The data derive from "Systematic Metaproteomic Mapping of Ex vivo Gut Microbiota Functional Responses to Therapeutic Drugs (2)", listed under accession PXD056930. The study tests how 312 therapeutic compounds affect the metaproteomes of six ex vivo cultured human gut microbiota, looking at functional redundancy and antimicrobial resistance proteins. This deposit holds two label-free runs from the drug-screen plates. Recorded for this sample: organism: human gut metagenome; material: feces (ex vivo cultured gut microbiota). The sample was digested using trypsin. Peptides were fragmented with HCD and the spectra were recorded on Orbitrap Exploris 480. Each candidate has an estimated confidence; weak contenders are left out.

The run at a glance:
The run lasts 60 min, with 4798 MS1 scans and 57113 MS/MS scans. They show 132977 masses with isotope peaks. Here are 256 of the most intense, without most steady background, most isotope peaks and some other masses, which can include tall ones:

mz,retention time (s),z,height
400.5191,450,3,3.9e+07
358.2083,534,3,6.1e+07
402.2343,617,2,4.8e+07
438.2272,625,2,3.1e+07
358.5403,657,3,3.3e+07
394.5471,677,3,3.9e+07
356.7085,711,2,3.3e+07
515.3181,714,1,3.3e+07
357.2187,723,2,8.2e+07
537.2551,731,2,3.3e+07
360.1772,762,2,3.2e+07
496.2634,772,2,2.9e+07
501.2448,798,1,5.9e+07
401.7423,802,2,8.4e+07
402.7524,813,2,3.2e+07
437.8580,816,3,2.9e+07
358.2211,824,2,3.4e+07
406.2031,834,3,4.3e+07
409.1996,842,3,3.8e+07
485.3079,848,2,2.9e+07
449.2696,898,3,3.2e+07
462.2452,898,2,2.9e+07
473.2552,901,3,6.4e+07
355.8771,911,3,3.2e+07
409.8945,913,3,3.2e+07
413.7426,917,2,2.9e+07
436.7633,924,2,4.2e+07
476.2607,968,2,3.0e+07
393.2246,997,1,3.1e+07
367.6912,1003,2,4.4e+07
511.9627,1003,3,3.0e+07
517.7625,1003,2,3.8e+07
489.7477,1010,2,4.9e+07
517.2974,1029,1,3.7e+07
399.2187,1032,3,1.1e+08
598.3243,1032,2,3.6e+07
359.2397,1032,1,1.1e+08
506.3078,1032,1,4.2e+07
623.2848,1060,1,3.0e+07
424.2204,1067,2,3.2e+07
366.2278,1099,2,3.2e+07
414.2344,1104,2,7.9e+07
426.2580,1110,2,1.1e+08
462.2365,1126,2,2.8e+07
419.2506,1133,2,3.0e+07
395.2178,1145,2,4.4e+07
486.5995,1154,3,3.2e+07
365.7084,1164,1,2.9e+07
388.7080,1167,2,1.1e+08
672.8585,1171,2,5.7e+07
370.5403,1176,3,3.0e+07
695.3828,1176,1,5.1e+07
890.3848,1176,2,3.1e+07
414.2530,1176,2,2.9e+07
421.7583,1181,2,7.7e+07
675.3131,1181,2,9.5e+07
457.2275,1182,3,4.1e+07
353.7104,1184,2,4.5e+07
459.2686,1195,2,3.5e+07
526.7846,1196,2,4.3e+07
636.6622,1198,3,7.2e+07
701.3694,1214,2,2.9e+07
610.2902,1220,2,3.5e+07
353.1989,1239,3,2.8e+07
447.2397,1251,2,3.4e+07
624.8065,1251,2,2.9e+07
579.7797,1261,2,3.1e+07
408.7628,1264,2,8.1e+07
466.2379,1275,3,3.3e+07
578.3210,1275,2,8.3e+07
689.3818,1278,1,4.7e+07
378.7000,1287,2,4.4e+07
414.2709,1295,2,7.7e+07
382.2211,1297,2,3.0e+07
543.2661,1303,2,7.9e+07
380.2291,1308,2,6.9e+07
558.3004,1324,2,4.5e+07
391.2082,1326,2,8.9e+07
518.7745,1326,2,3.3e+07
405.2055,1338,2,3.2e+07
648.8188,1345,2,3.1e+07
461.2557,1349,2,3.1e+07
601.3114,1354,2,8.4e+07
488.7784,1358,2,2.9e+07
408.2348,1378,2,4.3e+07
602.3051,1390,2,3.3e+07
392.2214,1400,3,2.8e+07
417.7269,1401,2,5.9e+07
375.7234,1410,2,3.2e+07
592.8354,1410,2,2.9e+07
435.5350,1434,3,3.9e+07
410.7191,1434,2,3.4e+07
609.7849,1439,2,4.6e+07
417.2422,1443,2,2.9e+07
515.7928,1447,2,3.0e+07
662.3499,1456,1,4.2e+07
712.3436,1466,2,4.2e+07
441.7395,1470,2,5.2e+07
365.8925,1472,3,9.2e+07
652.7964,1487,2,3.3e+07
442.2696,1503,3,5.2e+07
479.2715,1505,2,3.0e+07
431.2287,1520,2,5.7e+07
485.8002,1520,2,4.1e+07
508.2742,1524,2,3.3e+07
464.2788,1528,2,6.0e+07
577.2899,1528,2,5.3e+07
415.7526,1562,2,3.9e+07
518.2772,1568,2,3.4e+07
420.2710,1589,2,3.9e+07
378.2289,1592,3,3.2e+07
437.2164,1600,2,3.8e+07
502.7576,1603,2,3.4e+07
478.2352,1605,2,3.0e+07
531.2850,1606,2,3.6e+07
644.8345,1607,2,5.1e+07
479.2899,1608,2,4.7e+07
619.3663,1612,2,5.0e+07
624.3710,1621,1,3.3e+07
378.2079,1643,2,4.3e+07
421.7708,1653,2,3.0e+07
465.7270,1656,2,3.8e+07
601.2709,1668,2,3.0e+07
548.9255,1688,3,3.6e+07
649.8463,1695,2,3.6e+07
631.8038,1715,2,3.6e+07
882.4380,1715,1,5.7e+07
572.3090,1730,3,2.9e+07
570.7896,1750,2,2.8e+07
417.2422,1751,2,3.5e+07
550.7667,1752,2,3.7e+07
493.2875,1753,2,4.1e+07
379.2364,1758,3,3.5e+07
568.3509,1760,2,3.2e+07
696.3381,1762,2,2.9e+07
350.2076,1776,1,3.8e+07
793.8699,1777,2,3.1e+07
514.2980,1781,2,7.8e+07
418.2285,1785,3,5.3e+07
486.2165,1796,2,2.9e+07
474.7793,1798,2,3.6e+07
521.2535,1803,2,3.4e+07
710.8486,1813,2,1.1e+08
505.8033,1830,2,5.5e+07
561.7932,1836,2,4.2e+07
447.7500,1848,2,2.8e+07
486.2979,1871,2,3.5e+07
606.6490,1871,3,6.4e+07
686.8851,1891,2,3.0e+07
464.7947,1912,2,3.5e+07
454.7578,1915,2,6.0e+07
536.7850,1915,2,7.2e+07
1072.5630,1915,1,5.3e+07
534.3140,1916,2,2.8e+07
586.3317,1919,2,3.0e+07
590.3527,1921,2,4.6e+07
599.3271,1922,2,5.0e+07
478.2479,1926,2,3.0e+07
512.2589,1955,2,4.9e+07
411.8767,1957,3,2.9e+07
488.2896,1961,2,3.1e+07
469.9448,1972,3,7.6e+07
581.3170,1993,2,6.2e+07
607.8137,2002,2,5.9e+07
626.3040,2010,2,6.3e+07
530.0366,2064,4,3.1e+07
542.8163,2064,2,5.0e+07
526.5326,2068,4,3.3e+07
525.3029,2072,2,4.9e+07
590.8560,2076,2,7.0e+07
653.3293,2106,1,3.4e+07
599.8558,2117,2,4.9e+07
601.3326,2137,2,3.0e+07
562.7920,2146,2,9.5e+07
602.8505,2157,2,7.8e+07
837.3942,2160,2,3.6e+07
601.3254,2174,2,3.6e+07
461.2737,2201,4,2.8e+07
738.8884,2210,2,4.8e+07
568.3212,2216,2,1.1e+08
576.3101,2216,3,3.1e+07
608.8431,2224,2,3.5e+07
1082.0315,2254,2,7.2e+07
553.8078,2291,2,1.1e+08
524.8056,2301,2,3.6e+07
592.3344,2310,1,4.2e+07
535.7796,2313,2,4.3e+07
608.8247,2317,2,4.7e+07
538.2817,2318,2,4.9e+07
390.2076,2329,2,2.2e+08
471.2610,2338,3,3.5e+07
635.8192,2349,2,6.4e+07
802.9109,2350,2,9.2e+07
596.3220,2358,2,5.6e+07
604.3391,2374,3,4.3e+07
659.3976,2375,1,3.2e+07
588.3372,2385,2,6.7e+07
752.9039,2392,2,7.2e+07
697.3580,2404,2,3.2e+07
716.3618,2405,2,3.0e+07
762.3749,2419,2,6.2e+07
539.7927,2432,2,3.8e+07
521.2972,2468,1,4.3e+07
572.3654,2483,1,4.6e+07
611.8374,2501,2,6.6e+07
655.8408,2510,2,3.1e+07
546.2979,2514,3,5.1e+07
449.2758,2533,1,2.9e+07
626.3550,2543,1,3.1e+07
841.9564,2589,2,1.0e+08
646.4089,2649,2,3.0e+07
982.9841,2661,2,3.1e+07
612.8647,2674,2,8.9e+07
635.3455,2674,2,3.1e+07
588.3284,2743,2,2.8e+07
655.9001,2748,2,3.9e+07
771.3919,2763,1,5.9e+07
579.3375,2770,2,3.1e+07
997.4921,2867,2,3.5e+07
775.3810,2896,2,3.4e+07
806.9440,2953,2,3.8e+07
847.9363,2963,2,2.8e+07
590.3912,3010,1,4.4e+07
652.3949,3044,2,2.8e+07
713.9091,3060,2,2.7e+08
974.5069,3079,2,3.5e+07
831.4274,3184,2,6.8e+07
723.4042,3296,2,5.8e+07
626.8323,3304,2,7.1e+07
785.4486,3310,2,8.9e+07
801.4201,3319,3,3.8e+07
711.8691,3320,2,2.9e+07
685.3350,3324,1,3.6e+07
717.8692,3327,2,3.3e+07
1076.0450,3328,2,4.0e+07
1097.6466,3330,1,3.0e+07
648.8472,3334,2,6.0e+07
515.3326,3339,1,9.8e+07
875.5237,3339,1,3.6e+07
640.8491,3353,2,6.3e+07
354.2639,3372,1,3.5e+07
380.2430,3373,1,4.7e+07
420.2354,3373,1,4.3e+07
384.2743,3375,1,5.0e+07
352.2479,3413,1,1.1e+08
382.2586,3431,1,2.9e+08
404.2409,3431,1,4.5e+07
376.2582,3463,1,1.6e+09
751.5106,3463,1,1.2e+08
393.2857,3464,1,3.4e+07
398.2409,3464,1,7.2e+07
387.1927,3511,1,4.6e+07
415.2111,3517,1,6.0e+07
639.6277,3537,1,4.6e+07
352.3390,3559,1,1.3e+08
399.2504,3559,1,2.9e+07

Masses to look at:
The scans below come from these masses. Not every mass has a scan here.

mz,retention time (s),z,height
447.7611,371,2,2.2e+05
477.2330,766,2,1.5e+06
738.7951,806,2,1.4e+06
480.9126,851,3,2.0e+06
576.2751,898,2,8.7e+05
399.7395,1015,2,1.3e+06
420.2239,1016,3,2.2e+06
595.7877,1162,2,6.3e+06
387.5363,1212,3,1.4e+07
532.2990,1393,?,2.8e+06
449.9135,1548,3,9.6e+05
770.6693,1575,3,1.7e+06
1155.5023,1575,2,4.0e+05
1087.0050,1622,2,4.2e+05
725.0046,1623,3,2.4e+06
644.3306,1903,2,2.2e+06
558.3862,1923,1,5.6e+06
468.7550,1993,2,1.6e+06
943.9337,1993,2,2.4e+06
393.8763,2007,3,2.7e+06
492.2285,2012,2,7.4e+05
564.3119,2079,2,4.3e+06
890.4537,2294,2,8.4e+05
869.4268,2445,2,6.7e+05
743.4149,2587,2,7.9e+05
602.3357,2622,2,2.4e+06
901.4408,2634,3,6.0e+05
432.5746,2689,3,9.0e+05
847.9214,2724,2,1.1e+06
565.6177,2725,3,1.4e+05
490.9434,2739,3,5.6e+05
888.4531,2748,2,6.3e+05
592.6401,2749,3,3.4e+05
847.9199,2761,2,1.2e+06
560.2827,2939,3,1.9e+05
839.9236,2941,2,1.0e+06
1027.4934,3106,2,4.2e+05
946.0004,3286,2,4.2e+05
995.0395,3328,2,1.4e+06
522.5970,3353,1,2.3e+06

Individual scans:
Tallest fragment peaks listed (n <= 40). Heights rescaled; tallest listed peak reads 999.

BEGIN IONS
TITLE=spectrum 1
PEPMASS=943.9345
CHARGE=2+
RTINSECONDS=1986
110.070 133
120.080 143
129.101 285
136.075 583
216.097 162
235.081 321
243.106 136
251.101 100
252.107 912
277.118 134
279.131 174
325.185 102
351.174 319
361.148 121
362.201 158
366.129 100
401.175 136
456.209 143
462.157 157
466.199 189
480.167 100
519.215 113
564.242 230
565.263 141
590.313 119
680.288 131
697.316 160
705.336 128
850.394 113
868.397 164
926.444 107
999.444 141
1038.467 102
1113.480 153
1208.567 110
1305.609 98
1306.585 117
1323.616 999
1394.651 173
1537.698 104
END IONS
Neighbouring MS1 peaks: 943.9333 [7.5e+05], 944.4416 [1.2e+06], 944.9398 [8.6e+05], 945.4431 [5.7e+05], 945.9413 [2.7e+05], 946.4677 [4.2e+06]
Candidate: YSQNAPLNMYDEVNTK, 99%
Identified fragments: y1-H2O at 129.101, imm(Y) at 136.075, SQ internal at 216.097, QN internal at 243.106, b2 at 251.101, PLN internal at 325.185, b3-H2O at 361.148, y3 at 362.201, SQNA internal at 401.175, b5 at 564.242, y5 at 590.313, y6 at 705.336, y7-H2O at 850.394, y7 at 868.397, y8 at 999.444, y9 at 1113.480, y11-H2O at 1305.609, y11-NH3 at 1306.585, y11 at 1323.616, y12 at 1394.651

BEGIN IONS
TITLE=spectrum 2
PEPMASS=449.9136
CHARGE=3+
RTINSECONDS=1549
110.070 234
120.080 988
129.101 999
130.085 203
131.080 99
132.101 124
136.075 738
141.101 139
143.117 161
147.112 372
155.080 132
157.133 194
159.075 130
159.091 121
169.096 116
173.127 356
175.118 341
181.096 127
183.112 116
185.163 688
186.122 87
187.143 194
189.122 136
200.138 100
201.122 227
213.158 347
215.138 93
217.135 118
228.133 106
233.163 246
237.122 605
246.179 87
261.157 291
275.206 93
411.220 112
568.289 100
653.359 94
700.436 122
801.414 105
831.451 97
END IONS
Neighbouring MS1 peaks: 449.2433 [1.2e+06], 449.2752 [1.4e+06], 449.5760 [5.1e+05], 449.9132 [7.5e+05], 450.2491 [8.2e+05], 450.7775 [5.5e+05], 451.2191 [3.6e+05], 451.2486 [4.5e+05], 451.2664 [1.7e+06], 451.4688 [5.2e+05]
Candidate: VIPGTSKDDFIR, 50% / IVTGYPRDEVAK, 15%
The fragments do not clearly separate these candidates.
Identified fragments for the first candidate: imm(F) at 120.080, y1 at 175.118, a2 at 185.163, b2 at 213.158, y10²⁺ at 568.289

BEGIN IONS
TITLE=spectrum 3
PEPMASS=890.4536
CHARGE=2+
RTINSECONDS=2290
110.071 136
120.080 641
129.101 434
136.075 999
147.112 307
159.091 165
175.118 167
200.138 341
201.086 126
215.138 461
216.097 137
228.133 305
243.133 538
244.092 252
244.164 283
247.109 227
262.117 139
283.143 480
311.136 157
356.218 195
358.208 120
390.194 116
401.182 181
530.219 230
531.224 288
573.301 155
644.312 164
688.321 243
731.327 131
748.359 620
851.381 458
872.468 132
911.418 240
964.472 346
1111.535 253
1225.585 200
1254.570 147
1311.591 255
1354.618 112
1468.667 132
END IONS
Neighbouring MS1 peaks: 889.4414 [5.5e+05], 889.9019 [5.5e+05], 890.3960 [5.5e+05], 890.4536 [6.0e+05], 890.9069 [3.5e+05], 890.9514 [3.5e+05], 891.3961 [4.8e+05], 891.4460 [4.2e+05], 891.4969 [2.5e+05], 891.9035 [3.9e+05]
Candidate: EILLGTNQYPNFNEK, 99%
Identified fragments: imm(F) at 120.080, y1-H2O at 129.101, imm(Y) at 136.075, y1 at 147.112, a2 at 215.138, TN internal at 216.097, b2 at 243.133, NE internal at 244.092, NF internal at 262.117, b3 at 356.218, y3 at 390.194, y6-NH3 at 731.327, y6 at 748.359, y7 at 911.418, y10 at 1254.570, y11 at 1311.591

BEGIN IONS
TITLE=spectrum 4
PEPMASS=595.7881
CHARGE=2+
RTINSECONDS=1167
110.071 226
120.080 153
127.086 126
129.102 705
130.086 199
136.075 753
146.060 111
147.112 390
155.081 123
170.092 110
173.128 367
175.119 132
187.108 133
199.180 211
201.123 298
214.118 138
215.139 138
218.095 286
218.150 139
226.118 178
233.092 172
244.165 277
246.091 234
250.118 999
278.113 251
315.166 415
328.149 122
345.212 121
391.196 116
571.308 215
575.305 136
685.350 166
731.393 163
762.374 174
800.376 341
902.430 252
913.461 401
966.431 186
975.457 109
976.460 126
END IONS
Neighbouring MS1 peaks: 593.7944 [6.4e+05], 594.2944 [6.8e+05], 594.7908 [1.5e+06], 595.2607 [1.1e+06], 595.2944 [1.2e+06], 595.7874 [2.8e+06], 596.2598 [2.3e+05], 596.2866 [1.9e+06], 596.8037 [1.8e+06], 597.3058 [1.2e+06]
Candidate: VNDEGVIEDAK picked at isotope +2, 65% / VN[Deamidated]DEGVIEDAK picked at isotope +1, 25%
The extra dalton could be deamidation or an isotope peak.
Identified fragments for the first candidate: y1-H2O at 129.102, y1-NH3 at 130.086, y1 at 147.112, y2-NH3 at 201.123, b2 at 214.118, y2 at 218.150, y3-H2O at 315.166, y5 at 575.305, y7 at 731.393, y9 at 975.457, y9+i at 976.460

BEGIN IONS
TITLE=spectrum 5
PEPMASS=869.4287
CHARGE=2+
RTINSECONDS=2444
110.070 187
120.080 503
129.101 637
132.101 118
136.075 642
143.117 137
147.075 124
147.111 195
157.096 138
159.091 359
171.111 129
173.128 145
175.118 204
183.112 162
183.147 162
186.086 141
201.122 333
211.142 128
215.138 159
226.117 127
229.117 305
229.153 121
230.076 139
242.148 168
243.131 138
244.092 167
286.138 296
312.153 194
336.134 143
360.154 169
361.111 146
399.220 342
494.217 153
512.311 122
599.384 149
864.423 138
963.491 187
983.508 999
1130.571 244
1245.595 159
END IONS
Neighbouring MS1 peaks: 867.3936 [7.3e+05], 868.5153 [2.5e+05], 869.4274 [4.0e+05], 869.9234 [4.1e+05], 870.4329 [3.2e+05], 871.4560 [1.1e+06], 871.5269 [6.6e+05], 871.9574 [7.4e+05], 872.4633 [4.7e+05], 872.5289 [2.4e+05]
Candidate: LSEYDFPGDDTPIIR, 85%
Identified fragments: imm(F) at 120.080, imm(Y) at 136.075, a2 at 173.128, y1 at 175.118, b2-H2O at 183.112, PI-CO internal at 183.147, b2 at 201.122, PI internal at 211.142, b3-H2O at 312.153, DFP internal at 360.154, y5 at 599.384, y9 at 983.508, y10 at 1130.571, y11 at 1245.595

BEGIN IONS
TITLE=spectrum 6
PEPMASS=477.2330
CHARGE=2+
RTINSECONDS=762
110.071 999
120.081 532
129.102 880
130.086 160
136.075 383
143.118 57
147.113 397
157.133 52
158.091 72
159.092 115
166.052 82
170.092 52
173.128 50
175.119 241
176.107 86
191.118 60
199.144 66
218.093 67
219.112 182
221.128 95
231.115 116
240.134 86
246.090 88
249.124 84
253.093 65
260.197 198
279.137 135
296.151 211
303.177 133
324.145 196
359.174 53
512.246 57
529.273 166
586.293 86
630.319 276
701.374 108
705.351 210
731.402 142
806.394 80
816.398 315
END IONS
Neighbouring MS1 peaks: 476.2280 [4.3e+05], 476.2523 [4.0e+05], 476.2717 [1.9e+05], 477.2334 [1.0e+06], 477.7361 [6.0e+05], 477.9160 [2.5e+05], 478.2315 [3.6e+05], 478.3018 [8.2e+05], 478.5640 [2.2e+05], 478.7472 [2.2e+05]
Candidate: HWTPEQR, 85%
Identified fragments: imm(H) at 110.071, y1-NH3 at 158.091, imm(W) at 159.092, y1 at 175.119, a2 at 296.151, y2 at 303.177, b2 at 324.145, y4-NH3 at 512.246, y4 at 529.273, y5 at 630.319, y6 at 816.398

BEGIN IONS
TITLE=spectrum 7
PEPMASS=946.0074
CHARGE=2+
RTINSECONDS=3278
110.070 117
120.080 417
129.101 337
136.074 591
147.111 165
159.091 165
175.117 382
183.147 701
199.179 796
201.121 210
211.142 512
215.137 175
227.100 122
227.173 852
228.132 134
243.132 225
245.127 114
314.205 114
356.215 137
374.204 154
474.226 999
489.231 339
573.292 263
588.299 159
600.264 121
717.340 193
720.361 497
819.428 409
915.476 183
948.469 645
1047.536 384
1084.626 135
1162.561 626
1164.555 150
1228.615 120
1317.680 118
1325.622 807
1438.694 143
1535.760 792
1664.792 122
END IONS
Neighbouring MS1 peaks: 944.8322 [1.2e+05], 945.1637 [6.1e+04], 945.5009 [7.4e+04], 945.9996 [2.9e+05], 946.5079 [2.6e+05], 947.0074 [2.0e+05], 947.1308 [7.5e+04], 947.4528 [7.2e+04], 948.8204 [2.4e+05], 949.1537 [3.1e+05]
Candidate: ILEPIYDVEVFVPSDR, 90%
Identified fragments: imm(F) at 120.080, imm(Y) at 136.074, y1 at 175.117, PI-CO internal at 183.147, a2 at 199.179, PI internal at 211.142, LE-CO internal at 215.137, EP internal at 227.100, b2 at 227.173, LE internal at 243.132, b3 at 356.215, PIY internal at 374.204, y4 at 474.226, PIYD internal at 489.231, y5 at 573.292, PIYDV internal at 588.299, PIYDVE internal at 717.340, y6 at 720.361, y7 at 819.428, y8 at 948.469, y9 at 1047.536, y10 at 1162.561, y11 at 1325.622, y12 at 1438.694, y13 at 1535.760, y14 at 1664.792

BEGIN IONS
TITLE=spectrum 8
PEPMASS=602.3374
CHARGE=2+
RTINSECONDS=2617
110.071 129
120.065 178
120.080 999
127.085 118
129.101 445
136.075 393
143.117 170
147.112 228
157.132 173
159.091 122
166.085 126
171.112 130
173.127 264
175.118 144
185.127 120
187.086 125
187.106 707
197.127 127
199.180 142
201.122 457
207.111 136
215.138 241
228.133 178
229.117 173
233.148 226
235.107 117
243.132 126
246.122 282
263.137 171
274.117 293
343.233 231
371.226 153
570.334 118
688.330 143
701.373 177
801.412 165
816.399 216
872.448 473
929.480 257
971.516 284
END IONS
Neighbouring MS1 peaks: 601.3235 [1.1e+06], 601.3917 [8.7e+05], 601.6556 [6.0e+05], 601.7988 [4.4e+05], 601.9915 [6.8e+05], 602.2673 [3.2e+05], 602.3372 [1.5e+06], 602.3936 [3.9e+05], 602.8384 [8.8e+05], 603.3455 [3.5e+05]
Candidate: KAMLEDIAVLT, 99%
Identified fragments: y1 at 120.065, y2-H2O at 215.138, y2 at 233.148, b6 at 688.330, b7 at 801.412, b8 at 872.448, b9 at 971.516

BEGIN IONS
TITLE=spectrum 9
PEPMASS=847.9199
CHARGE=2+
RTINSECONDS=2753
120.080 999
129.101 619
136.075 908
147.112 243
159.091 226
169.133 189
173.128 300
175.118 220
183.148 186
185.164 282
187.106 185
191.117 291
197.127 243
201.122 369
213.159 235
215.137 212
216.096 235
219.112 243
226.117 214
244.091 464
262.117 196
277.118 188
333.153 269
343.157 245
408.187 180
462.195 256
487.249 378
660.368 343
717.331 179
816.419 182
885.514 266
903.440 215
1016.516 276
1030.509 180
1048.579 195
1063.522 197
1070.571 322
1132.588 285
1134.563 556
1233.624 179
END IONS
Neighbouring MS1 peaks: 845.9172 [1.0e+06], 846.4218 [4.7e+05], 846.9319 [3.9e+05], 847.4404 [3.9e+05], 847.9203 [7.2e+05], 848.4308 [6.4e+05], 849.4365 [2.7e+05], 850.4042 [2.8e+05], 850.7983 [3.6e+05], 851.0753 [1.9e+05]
Candidate: AFNEVADEVVM[Oxidation]LDVK, 90%
Identified fragments: imm(F) at 120.080, y1-H2O at 129.101, y1 at 147.112, a2 at 191.117, b2 at 219.112, b3 at 333.153, NEV internal at 343.157, b4 at 462.195, y9 at 1063.522, y10-CH4SO at 1070.571, y10 at 1134.563, y11 at 1233.624

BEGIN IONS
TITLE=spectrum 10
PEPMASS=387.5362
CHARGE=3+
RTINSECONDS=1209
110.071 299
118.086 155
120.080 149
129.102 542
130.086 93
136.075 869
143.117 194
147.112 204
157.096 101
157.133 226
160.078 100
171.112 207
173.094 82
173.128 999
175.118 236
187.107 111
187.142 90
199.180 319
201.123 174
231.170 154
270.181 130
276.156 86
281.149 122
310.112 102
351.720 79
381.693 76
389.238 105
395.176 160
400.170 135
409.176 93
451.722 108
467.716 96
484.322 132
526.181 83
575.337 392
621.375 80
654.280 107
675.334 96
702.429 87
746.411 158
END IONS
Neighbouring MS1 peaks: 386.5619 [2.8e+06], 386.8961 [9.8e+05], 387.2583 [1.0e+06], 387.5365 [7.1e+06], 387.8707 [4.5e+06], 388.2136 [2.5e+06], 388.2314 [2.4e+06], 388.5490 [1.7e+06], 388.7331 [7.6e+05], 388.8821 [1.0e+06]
Candidate: IIGDHTDKYV, 70%
Identified fragments: imm(H) at 110.071, y1 at 118.086, imm(Y) at 136.075, a2 at 199.180, y2 at 281.149, GDH internal at 310.112, y6²⁺ at 381.693, y8²⁺ at 467.716

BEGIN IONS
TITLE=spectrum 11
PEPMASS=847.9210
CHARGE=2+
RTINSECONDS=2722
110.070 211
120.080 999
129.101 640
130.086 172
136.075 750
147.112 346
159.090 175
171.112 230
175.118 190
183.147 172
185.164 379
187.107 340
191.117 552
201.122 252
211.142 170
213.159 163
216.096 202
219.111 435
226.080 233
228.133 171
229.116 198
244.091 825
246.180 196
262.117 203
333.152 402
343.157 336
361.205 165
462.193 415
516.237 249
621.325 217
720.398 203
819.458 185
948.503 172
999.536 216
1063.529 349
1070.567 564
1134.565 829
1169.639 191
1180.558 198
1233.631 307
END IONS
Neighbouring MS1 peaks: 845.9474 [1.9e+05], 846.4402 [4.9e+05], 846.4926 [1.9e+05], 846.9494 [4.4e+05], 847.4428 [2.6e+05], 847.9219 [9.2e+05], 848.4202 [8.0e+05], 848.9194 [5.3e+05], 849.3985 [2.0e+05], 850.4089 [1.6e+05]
The same precursor as scan 9. Recurring here: that scan's b2, b3, b4, y1, y9, y10 and y11.
Candidate: AFNEVADEVVM[Oxidation]LDVK, 99%
Identified fragments: imm(F) at 120.080, y1-H2O at 129.101, y1-NH3 at 130.086, y1 at 147.112, VA internal at 171.112, a2 at 191.117, EV-CO internal at 201.122, NE-CO internal at 216.096, b2 at 219.111, NE-H2O internal at 226.080, EV internal at 229.116, NE internal at 244.091, y2 at 246.180, FN internal at 262.117, b3 at 333.152, NEV internal at 343.157, y3 at 361.205, b4 at 462.193, y5 at 621.325, y6 at 720.398, y7 at 819.458, y8 at 948.503, y9-CH4SO at 999.536, y9 at 1063.529, y10-CH4SO at 1070.567, y10 at 1134.565, y11-CH4SO at 1169.639, y11 at 1233.631

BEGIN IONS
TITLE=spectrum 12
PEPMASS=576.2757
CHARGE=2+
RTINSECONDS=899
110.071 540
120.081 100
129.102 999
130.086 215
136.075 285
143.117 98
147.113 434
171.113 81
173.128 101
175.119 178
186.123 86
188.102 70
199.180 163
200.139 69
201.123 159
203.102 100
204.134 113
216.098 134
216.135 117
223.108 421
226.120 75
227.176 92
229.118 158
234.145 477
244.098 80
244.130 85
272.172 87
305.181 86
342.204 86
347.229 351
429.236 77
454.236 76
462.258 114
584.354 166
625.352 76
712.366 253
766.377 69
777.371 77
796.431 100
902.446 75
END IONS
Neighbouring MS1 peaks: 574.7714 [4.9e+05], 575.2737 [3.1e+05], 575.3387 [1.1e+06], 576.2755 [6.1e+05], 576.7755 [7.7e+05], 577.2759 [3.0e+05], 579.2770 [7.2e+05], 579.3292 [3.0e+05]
Candidate: NTSHPFYTGK, 99%
Identified fragments: imm(H) at 110.071, imm(F) at 120.081, y1-H2O at 129.102, y1-NH3 at 130.086, imm(Y) at 136.075, y1 at 147.113, y2-H2O at 186.123, a2 at 188.102, y2 at 204.134, b2 at 216.098, y3 at 305.181, y6 at 712.366

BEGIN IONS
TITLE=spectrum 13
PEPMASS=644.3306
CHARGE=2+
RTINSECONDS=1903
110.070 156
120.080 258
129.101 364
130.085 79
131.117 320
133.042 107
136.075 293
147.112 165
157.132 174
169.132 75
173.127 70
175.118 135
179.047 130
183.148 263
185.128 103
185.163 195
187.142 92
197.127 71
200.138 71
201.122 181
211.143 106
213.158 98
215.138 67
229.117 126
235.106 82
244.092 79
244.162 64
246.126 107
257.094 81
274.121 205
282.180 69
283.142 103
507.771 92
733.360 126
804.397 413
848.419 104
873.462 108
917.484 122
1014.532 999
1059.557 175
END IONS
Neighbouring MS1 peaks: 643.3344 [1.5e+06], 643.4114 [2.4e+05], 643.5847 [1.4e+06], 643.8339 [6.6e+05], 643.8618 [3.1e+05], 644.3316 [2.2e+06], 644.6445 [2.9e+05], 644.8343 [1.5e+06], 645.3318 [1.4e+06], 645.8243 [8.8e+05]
Candidate: IC[Carbamidomethyl]PIAMEQGLR, 99%
Identified fragments: imm(C(cam)) at 133.042, y1 at 175.118, a2 at 246.126, b2 at 274.121, PIA internal at 282.180, y9²⁺ at 507.771, y6 at 733.360, y7 at 804.397, y8 at 917.484, y9 at 1014.532

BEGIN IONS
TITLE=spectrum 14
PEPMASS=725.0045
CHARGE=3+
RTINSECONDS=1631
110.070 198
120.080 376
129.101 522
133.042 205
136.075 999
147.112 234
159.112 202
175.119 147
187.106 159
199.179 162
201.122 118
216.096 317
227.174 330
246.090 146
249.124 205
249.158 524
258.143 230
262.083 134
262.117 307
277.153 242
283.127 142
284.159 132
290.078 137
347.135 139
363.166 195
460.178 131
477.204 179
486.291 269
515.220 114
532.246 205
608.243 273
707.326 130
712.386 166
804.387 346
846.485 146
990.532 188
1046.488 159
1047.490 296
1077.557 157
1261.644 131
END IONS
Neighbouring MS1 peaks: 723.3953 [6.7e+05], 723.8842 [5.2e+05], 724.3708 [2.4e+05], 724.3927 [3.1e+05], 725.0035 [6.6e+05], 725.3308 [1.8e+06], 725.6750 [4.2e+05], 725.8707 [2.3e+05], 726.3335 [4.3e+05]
Candidate: LYC[Carbamidomethyl]EPTGNFQHNPEPLEK, 90%
Identified fragments: imm(H) at 110.070, imm(F) at 120.080, y1-H2O at 129.101, imm(C(cam)) at 133.042, imm(Y) at 136.075, y1 at 147.112, a2 at 249.158, y2-H2O at 258.143, b2 at 277.153, y4 at 486.291, y6 at 712.386, y14²⁺ at 804.387

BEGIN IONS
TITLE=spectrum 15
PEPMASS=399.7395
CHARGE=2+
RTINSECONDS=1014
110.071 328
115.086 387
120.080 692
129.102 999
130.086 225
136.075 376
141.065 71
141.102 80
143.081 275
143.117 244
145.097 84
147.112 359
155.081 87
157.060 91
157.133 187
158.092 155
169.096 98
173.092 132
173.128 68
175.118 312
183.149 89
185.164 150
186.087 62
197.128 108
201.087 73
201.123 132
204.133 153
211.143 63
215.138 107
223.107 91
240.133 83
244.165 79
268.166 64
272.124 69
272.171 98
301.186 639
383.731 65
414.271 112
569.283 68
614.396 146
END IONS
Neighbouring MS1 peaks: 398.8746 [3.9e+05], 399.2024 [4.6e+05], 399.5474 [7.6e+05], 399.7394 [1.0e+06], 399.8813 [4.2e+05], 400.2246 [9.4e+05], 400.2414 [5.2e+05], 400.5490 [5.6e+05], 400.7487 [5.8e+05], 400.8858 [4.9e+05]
Candidate: AAEILPGK, 98%
Identified fragments: a2 at 115.086, y1-H2O at 129.102, y1-NH3 at 130.086, b2 at 143.081, y1 at 147.112, y2 at 204.133, LPG internal at 268.166, b3 at 272.124, y3 at 301.186, y4 at 414.271

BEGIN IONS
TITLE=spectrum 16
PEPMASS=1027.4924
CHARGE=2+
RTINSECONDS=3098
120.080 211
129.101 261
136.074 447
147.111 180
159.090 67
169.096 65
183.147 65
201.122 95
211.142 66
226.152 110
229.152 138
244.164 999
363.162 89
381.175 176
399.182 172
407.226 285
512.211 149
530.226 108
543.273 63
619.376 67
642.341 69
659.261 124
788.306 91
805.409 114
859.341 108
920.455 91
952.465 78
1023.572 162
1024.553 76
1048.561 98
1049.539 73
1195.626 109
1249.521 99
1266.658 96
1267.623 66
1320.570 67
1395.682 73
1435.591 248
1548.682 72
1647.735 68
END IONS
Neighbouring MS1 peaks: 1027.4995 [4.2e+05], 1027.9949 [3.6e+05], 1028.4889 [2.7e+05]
Candidate: [Gln->pyro-Glu]-QVTSMEEAFKDADIVYPK, 99%
Identified fragments: imm(F) at 120.080, y1-H2O at 129.101, imm(Y) at 136.074, y1 at 147.111, VT internal at 201.122, y2-H2O at 226.152, y2 at 244.164, b4-H2O at 381.175, b4 at 399.182, y3 at 407.226, b5-H2O at 512.211, b5 at 530.226, y5 at 619.376, b6 at 659.261, b7 at 788.306, b8 at 859.341, y8 at 920.455, y9 at 1048.561, y10 at 1195.626, b11 at 1249.521, y11 at 1266.658, b12 at 1320.570, y12 at 1395.682, b13 at 1435.591, b14 at 1548.682, b15 at 1647.735

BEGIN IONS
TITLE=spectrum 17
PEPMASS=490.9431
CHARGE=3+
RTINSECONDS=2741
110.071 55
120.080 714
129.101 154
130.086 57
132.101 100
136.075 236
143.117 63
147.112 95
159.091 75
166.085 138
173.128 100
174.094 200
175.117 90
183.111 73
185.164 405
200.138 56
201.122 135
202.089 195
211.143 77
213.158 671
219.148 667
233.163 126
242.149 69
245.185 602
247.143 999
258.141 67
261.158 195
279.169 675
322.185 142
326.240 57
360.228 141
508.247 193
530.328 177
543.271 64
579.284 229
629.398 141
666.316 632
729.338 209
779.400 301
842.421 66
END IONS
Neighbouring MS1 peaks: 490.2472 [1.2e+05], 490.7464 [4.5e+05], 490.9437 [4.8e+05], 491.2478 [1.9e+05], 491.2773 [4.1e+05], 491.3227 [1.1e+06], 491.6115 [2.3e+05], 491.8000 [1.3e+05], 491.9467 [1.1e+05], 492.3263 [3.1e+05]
Candidate: KEADVADIVAALQK, 90%
Identified fragments: y1-H2O at 129.101, y1-NH3 at 130.086, y1 at 147.112, b2 at 258.141, y5 at 530.328, b5 at 543.271, y6 at 629.398, b7 at 729.338, b8 at 842.421

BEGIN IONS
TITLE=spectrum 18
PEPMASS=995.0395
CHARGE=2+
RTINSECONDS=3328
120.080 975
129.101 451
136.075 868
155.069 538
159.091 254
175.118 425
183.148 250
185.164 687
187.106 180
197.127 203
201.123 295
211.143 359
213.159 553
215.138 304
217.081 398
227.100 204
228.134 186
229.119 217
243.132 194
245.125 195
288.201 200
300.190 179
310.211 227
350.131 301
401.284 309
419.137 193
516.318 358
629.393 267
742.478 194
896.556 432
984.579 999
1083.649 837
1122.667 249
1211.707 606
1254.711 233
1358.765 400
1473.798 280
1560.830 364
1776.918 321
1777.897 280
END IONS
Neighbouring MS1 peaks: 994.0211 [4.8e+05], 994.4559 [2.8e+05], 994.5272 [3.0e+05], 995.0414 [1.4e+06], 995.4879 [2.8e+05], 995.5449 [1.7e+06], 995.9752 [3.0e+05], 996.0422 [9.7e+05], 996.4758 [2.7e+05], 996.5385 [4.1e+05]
Candidate: VLSESDFQVNQLLDILR, 99%
Identified fragments: imm(F) at 120.080, y1 at 175.118, a2 at 185.164, LS internal at 201.123, b2 at 213.159, SE internal at 217.081, QV internal at 228.134, LD internal at 229.119, y2 at 288.201, b3 at 300.190, SDF internal at 350.131, y3 at 401.284, SESD internal at 419.137, y4 at 516.318, y5 at 629.393, y6 at 742.478, y8 at 984.579, y9 at 1083.649, y10 at 1211.707, y11 at 1358.765, y12 at 1473.798, y13 at 1560.830, y15 at 1776.918

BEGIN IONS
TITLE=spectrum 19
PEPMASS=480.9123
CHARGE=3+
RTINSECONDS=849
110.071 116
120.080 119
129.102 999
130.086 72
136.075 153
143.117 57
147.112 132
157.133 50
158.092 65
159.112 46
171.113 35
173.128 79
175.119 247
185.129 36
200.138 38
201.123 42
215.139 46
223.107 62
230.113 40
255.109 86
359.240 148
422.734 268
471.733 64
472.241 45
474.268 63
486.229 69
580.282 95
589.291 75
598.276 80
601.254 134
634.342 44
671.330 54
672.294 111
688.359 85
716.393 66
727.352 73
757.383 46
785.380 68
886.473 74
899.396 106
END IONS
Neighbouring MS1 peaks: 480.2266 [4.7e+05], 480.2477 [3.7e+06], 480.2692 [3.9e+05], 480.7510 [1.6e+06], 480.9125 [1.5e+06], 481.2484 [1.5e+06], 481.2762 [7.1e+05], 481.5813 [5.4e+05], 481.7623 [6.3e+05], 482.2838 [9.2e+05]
Candidate: VKEGKGDFGYNAR, 90%
Identified fragments: imm(F) at 120.080, imm(Y) at 136.075, y1-NH3 at 158.092, y1 at 175.119, y5 at 580.282, y11-H2O²⁺ at 598.276, y12²⁺ at 671.330, y6 at 727.352, y8 at 899.396

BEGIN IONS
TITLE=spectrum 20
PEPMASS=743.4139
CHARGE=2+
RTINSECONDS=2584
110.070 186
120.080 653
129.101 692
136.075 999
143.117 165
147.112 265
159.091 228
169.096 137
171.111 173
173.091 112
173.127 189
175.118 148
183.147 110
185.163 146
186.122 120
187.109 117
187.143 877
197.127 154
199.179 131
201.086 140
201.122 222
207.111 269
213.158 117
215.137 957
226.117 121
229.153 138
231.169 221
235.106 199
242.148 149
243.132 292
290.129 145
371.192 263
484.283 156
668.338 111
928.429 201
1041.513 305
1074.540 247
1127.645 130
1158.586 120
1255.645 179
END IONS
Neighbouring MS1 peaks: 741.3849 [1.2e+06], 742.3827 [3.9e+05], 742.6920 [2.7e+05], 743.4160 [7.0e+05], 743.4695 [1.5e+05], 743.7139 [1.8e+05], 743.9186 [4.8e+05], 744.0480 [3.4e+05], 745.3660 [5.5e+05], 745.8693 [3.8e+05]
Candidate: TLLGADDKAGIAEIV, 50%
Identified fragments: a2 at 187.143, b2-H2O at 197.127, y2-H2O at 213.158, b2 at 215.137, y2 at 231.169, LGA internal at 242.148, GIAE internal at 371.192, b7-H2O at 668.338, y12 at 1158.586, b13 at 1255.645

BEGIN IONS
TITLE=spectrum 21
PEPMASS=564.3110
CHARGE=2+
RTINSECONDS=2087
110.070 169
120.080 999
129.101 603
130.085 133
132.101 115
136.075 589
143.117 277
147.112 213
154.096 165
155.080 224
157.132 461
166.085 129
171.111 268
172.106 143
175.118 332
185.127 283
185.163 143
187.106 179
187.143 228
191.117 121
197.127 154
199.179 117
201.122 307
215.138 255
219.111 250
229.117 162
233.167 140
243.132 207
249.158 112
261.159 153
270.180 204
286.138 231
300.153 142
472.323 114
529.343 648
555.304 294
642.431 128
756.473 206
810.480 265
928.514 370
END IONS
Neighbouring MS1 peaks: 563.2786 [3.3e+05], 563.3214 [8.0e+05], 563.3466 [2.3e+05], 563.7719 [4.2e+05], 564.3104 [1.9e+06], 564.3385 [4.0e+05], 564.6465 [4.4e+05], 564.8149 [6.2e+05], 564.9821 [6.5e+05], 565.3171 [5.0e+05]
Candidate: QAGDNIGALLR, 99%
Identified fragments: a2 at 172.106, y1 at 175.118, y4 at 472.323, y5 at 529.343, precursor-H2O²⁺ at 555.304, y6 at 642.431, y7 at 756.473, y9 at 928.514

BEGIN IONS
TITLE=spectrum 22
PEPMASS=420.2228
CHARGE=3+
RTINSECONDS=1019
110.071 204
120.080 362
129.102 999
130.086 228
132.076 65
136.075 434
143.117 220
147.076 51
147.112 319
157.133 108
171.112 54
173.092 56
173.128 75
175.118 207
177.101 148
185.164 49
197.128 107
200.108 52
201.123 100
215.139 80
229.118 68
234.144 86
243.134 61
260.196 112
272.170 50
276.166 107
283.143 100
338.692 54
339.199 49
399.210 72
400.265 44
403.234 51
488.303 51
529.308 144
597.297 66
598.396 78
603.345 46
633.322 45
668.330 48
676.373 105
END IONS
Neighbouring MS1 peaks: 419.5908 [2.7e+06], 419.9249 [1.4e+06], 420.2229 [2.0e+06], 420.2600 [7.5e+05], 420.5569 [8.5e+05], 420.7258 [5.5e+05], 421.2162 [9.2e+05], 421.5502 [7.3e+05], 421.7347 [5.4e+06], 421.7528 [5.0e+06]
Candidate: unidentified

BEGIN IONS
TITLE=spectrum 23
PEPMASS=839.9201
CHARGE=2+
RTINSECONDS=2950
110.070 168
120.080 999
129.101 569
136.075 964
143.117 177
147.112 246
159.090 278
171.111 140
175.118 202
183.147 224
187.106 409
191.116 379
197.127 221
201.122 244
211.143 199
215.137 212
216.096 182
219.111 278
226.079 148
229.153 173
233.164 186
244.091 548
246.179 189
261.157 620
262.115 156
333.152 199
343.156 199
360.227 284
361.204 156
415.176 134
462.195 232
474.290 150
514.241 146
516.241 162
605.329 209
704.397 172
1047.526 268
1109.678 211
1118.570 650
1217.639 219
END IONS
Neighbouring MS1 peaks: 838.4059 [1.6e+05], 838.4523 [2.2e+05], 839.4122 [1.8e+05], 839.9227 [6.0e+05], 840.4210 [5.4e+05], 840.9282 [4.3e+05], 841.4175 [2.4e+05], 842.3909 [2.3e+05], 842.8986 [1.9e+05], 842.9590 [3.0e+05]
Relative to scan 9, this peptide measures about 16.00 Da lighter. The peaks in common include scan 9's b2, b3, b4 and y1. Moved by the same mass: scan 9's y9 to 1047.526, y10 to 1118.570, y11 to 1217.639.
Candidate: AFNEVADEVVMLDVK, 99%
Identified fragments: imm(F) at 120.080, y1-H2O at 129.101, y1 at 147.112, a2 at 191.116, b2 at 219.111, y2-NH3 at 229.153, y2 at 246.179, b3 at 333.152, NEV internal at 343.156, y3 at 361.204, EVAD internal at 415.176, b4 at 462.195, y4 at 474.290, y5 at 605.329, y6 at 704.397, y9 at 1047.526, y10 at 1118.570, y11 at 1217.639

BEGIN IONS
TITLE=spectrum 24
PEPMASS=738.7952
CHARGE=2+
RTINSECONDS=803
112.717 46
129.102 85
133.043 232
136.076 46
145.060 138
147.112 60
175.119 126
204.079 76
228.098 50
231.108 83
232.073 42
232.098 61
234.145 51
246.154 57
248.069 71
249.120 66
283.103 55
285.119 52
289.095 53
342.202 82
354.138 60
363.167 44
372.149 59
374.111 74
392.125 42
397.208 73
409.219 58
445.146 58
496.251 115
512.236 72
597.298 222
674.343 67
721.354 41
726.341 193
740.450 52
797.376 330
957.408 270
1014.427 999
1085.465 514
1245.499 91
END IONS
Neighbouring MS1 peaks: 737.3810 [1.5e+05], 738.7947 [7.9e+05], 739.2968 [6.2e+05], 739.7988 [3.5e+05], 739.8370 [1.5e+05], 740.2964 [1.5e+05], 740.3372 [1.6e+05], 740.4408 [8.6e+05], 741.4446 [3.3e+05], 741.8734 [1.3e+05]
Candidate: SGSC[Carbamidomethyl]AGC[Carbamidomethyl]AETSYAR, 99%
Identified fragments: imm(C(cam)) at 133.043, imm(Y) at 136.076, b2 at 145.060, y1 at 175.119, C[Carbamidomethyl]A-CO internal at 204.079, C[Carbamidomethyl]A internal at 232.073, y2 at 246.154, SC[Carbamidomethyl] internal at 248.069, C[Carbamidomethyl]AG internal at 289.095, b4-H2O at 374.111, b4 at 392.125, y3 at 409.219, b5-H2O at 445.146, y4 at 496.251, y5 at 597.298, y6 at 726.341, y7 at 797.376, y8 at 957.408, y9 at 1014.427, y10 at 1085.465, y11 at 1245.499

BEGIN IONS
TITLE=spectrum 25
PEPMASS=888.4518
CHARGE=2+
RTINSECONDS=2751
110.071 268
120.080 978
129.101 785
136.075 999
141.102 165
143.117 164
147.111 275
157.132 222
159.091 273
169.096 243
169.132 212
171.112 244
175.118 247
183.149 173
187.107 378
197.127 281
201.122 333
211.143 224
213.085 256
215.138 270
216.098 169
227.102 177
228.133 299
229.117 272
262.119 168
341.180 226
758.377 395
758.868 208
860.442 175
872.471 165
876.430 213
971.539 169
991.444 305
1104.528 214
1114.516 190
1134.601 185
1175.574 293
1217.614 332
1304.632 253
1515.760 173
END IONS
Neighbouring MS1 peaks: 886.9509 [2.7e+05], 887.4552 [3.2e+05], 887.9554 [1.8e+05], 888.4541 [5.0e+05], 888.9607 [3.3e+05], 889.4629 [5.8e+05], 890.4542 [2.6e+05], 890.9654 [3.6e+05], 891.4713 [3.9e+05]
Candidate: FLPDKAIDLMDEAAAR, 90%
Identified fragments: imm(F) at 120.080, y1 at 175.118, PDK internal at 341.180, y14²⁺ at 758.377, y8 at 876.430, y9 at 991.444, y10 at 1104.528, y11 at 1175.574, y14 at 1515.760

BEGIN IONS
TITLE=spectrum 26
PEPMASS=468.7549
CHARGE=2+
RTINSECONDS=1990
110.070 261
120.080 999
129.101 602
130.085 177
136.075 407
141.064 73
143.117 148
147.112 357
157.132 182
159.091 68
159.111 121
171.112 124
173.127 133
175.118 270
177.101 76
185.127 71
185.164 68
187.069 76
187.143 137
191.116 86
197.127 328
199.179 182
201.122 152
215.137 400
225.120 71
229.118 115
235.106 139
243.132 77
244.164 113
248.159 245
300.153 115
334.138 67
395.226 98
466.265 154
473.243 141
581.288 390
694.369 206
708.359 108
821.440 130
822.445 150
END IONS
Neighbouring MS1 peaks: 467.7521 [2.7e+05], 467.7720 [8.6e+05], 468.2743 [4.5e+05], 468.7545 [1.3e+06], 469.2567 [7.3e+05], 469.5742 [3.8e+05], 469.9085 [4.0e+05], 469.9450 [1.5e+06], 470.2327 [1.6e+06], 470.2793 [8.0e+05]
Candidate: none found

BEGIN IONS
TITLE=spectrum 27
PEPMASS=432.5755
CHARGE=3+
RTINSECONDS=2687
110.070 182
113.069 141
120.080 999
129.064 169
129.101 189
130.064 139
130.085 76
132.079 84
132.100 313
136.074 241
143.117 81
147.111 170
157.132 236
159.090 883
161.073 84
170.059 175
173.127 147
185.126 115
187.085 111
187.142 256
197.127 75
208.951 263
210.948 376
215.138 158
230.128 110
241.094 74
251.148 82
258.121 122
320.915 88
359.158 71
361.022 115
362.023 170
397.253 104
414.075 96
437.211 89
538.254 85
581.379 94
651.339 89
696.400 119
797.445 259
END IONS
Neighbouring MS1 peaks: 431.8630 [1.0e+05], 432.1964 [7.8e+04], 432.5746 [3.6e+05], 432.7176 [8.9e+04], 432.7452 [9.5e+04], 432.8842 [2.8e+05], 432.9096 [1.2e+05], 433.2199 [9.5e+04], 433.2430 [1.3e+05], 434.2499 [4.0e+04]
Candidate: GAWALTDALHIK, 80% / GAWALTDALHLK, 15%
I/L variants: identical fragment masses.
Identified fragments for the first candidate: imm(H) at 110.070, b2 at 129.064, y1-H2O at 129.101, y1-NH3 at 130.085, y1 at 147.111, imm(W) at 159.090, y3 at 397.253, DALH internal at 437.211, y5 at 581.379, y6 at 696.400, y7 at 797.445

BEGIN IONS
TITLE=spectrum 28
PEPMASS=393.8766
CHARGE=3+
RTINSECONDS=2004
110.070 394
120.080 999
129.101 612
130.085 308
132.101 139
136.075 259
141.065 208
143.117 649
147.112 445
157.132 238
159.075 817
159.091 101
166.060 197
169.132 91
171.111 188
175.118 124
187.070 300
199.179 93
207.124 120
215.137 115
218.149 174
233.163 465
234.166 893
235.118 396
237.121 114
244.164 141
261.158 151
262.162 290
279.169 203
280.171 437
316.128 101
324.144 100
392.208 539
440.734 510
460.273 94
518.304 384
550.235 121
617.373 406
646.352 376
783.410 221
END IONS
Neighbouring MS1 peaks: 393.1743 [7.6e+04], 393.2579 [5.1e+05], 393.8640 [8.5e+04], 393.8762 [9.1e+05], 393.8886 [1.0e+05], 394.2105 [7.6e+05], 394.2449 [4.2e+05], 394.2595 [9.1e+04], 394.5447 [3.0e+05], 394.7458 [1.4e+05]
Candidate: DALPHWELAK, 99%
Identified fragments: imm(H) at 110.070, y1-H2O at 129.101, y1-NH3 at 130.085, y1 at 147.112, a2 at 159.075, imm(W) at 159.091, b2 at 187.070, y2 at 218.149, y6²⁺ at 392.208, y7²⁺ at 440.734, y4 at 460.273, PHWE internal at 550.235, y5 at 646.352, y6 at 783.410

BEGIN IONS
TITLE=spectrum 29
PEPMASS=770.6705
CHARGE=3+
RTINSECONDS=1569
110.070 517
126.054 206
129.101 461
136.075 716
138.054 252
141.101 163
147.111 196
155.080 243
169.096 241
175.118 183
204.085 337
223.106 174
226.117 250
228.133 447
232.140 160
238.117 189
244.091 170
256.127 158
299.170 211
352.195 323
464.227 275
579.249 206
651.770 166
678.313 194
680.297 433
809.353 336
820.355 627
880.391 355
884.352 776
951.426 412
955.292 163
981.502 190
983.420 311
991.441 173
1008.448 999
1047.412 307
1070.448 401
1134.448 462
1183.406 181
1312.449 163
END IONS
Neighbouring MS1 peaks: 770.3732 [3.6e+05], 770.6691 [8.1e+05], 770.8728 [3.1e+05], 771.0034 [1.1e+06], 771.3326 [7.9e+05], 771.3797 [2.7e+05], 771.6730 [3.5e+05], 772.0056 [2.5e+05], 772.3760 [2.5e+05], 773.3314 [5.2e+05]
Candidate: TLHPDNMAAGPASYGM[Oxidation]TDTMGR, 99%
Identified fragments: imm(H) at 110.070, imm(Y) at 136.075, PA-CO internal at 141.101, GP internal at 155.080, PA internal at 169.096, y1 at 175.118, AGP internal at 226.117, y2 at 232.140, PAS-H2O internal at 238.117, PAS internal at 256.127, b3 at 352.195, y4 at 464.227, y5 at 579.249, y12²⁺ at 651.770, b6 at 678.313, y6 at 680.297, b7 at 809.353, y8-CH4SO at 820.355, b8 at 880.391, y8 at 884.352, b9 at 951.426, y9-CH4SO at 983.420, b10 at 1008.448, y9 at 1047.412, y10-CH4SO at 1070.448, y10 at 1134.448

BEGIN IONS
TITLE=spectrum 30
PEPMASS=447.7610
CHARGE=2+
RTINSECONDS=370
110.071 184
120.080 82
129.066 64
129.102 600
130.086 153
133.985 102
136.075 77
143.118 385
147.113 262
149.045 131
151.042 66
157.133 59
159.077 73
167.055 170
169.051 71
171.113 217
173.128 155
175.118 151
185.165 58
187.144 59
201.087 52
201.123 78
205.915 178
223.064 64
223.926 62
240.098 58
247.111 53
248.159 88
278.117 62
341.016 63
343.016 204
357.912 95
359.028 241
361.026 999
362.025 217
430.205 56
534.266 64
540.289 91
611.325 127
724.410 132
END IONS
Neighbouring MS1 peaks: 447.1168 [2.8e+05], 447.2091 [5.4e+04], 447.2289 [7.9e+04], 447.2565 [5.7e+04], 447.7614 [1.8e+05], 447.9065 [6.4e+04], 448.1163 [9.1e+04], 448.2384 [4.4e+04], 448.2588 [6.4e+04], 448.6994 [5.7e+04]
Candidate: AVLAGHAQK, 99%
Identified fragments: imm(H) at 110.071, y1-H2O at 129.102, y1-NH3 at 130.086, a2 at 143.118, y1 at 147.113, b2 at 171.113, y5 at 540.289, y6 at 611.325, y7 at 724.410

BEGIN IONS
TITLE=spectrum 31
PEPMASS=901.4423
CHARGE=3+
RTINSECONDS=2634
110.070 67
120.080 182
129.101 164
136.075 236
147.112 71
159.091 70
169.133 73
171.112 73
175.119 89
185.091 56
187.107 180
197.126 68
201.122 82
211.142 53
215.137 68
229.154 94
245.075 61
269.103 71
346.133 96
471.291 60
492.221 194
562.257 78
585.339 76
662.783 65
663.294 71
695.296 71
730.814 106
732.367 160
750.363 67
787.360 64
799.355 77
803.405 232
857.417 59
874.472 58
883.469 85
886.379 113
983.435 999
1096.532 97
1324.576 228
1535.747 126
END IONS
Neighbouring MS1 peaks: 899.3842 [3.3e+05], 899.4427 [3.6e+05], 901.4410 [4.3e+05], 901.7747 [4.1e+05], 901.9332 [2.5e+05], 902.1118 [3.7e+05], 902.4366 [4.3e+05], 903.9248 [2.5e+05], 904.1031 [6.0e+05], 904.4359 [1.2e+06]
Candidate: VASYITDPVTTTDELIPSGETSSYR, 90%
Identified fragments: imm(Y) at 136.075, PV-CO internal at 169.133, b2 at 171.112, y1 at 175.119, PS internal at 185.091, PV internal at 197.126, VT internal at 201.122, IP internal at 211.142, IT internal at 215.137, DE internal at 245.075, y9²⁺ at 492.221, b7-H2O at 732.367, b7 at 750.363, y7 at 799.355, y8 at 886.379, y9 at 983.435, y10 at 1096.532

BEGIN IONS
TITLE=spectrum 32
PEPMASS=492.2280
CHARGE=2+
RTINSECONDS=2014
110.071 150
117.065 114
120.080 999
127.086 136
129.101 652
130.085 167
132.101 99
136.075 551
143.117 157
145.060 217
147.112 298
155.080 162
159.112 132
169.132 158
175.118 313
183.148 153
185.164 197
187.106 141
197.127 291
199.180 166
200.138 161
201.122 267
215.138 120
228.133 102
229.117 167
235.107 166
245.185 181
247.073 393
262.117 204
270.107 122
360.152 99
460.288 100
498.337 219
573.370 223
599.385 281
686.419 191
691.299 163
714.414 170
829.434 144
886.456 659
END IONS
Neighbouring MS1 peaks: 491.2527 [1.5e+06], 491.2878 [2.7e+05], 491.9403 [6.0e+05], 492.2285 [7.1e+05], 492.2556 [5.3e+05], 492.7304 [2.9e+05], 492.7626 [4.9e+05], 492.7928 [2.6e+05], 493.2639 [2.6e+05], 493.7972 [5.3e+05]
Candidate: SGDFADLMK, 35%
Identified fragments: a2 at 117.065, imm(F) at 120.080, y1-H2O at 129.101, y1-NH3 at 130.085, b2 at 145.060, y1 at 147.112

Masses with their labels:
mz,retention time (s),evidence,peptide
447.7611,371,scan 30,AVLAGHAQK
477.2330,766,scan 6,HWTPEQR
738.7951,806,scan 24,SGSC[Carbamidomethyl]AGC[Carbamidomethyl]AETSYAR
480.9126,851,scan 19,VKEGKGDFGYNAR
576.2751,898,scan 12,NTSHPFYTGK
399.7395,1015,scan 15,AAEILPGK
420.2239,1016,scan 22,unassigned
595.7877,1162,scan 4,VNDEGVIEDAK picked at isotope +2 (uncertain)
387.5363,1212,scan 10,IIGDHTDKYV (uncertain)
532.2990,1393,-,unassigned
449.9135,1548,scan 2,VIPGTSKDDFIR (only a guess)
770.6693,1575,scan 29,TLHPDNMAAGPASYGM[Oxidation]TDTMGR
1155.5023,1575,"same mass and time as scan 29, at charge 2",TLHPDNMAAGPASYGM[Oxidation]TDTMGR
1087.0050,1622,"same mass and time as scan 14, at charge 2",LYC[Carbamidomethyl]EPTGNFQHNPEPLEK
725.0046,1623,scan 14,LYC[Carbamidomethyl]EPTGNFQHNPEPLEK
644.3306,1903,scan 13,IC[Carbamidomethyl]PIAMEQGLR
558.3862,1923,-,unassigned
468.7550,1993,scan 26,unassigned
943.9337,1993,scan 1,YSQNAPLNMYDEVNTK
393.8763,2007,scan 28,DALPHWELAK
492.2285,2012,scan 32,SGDFADLMK (only a guess)
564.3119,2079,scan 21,QAGDNIGALLR
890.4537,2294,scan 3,EILLGTNQYPNFNEK
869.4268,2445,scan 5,LSEYDFPGDDTPIIR
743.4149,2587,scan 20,TLLGADDKAGIAEIV (uncertain)
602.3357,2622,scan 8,KAMLEDIAVLT
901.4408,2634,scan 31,VASYITDPVTTTDELIPSGETSSYR
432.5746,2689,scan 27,GAWALTDALHIK (I or L uncertain)
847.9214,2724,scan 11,AFNEVADEVVM[Oxidation]LDVK
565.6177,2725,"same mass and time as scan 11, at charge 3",AFNEVADEVVM[Oxidation]LDVK
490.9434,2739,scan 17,KEADVADIVAALQK
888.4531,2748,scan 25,FLPDKAIDLMDEAAAR
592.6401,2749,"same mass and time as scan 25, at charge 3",FLPDKAIDLMDEAAAR
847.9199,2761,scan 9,AFNEVADEVVM[Oxidation]LDVK
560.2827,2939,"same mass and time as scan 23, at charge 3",AFNEVADEVVMLDVK
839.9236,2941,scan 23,AFNEVADEVVMLDVK
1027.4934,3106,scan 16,[Gln->pyro-Glu]-QVTSMEEAFKDADIVYPK
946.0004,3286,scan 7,ILEPIYDVEVFVPSDR
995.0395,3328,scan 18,VLSESDFQVNQLLDILR
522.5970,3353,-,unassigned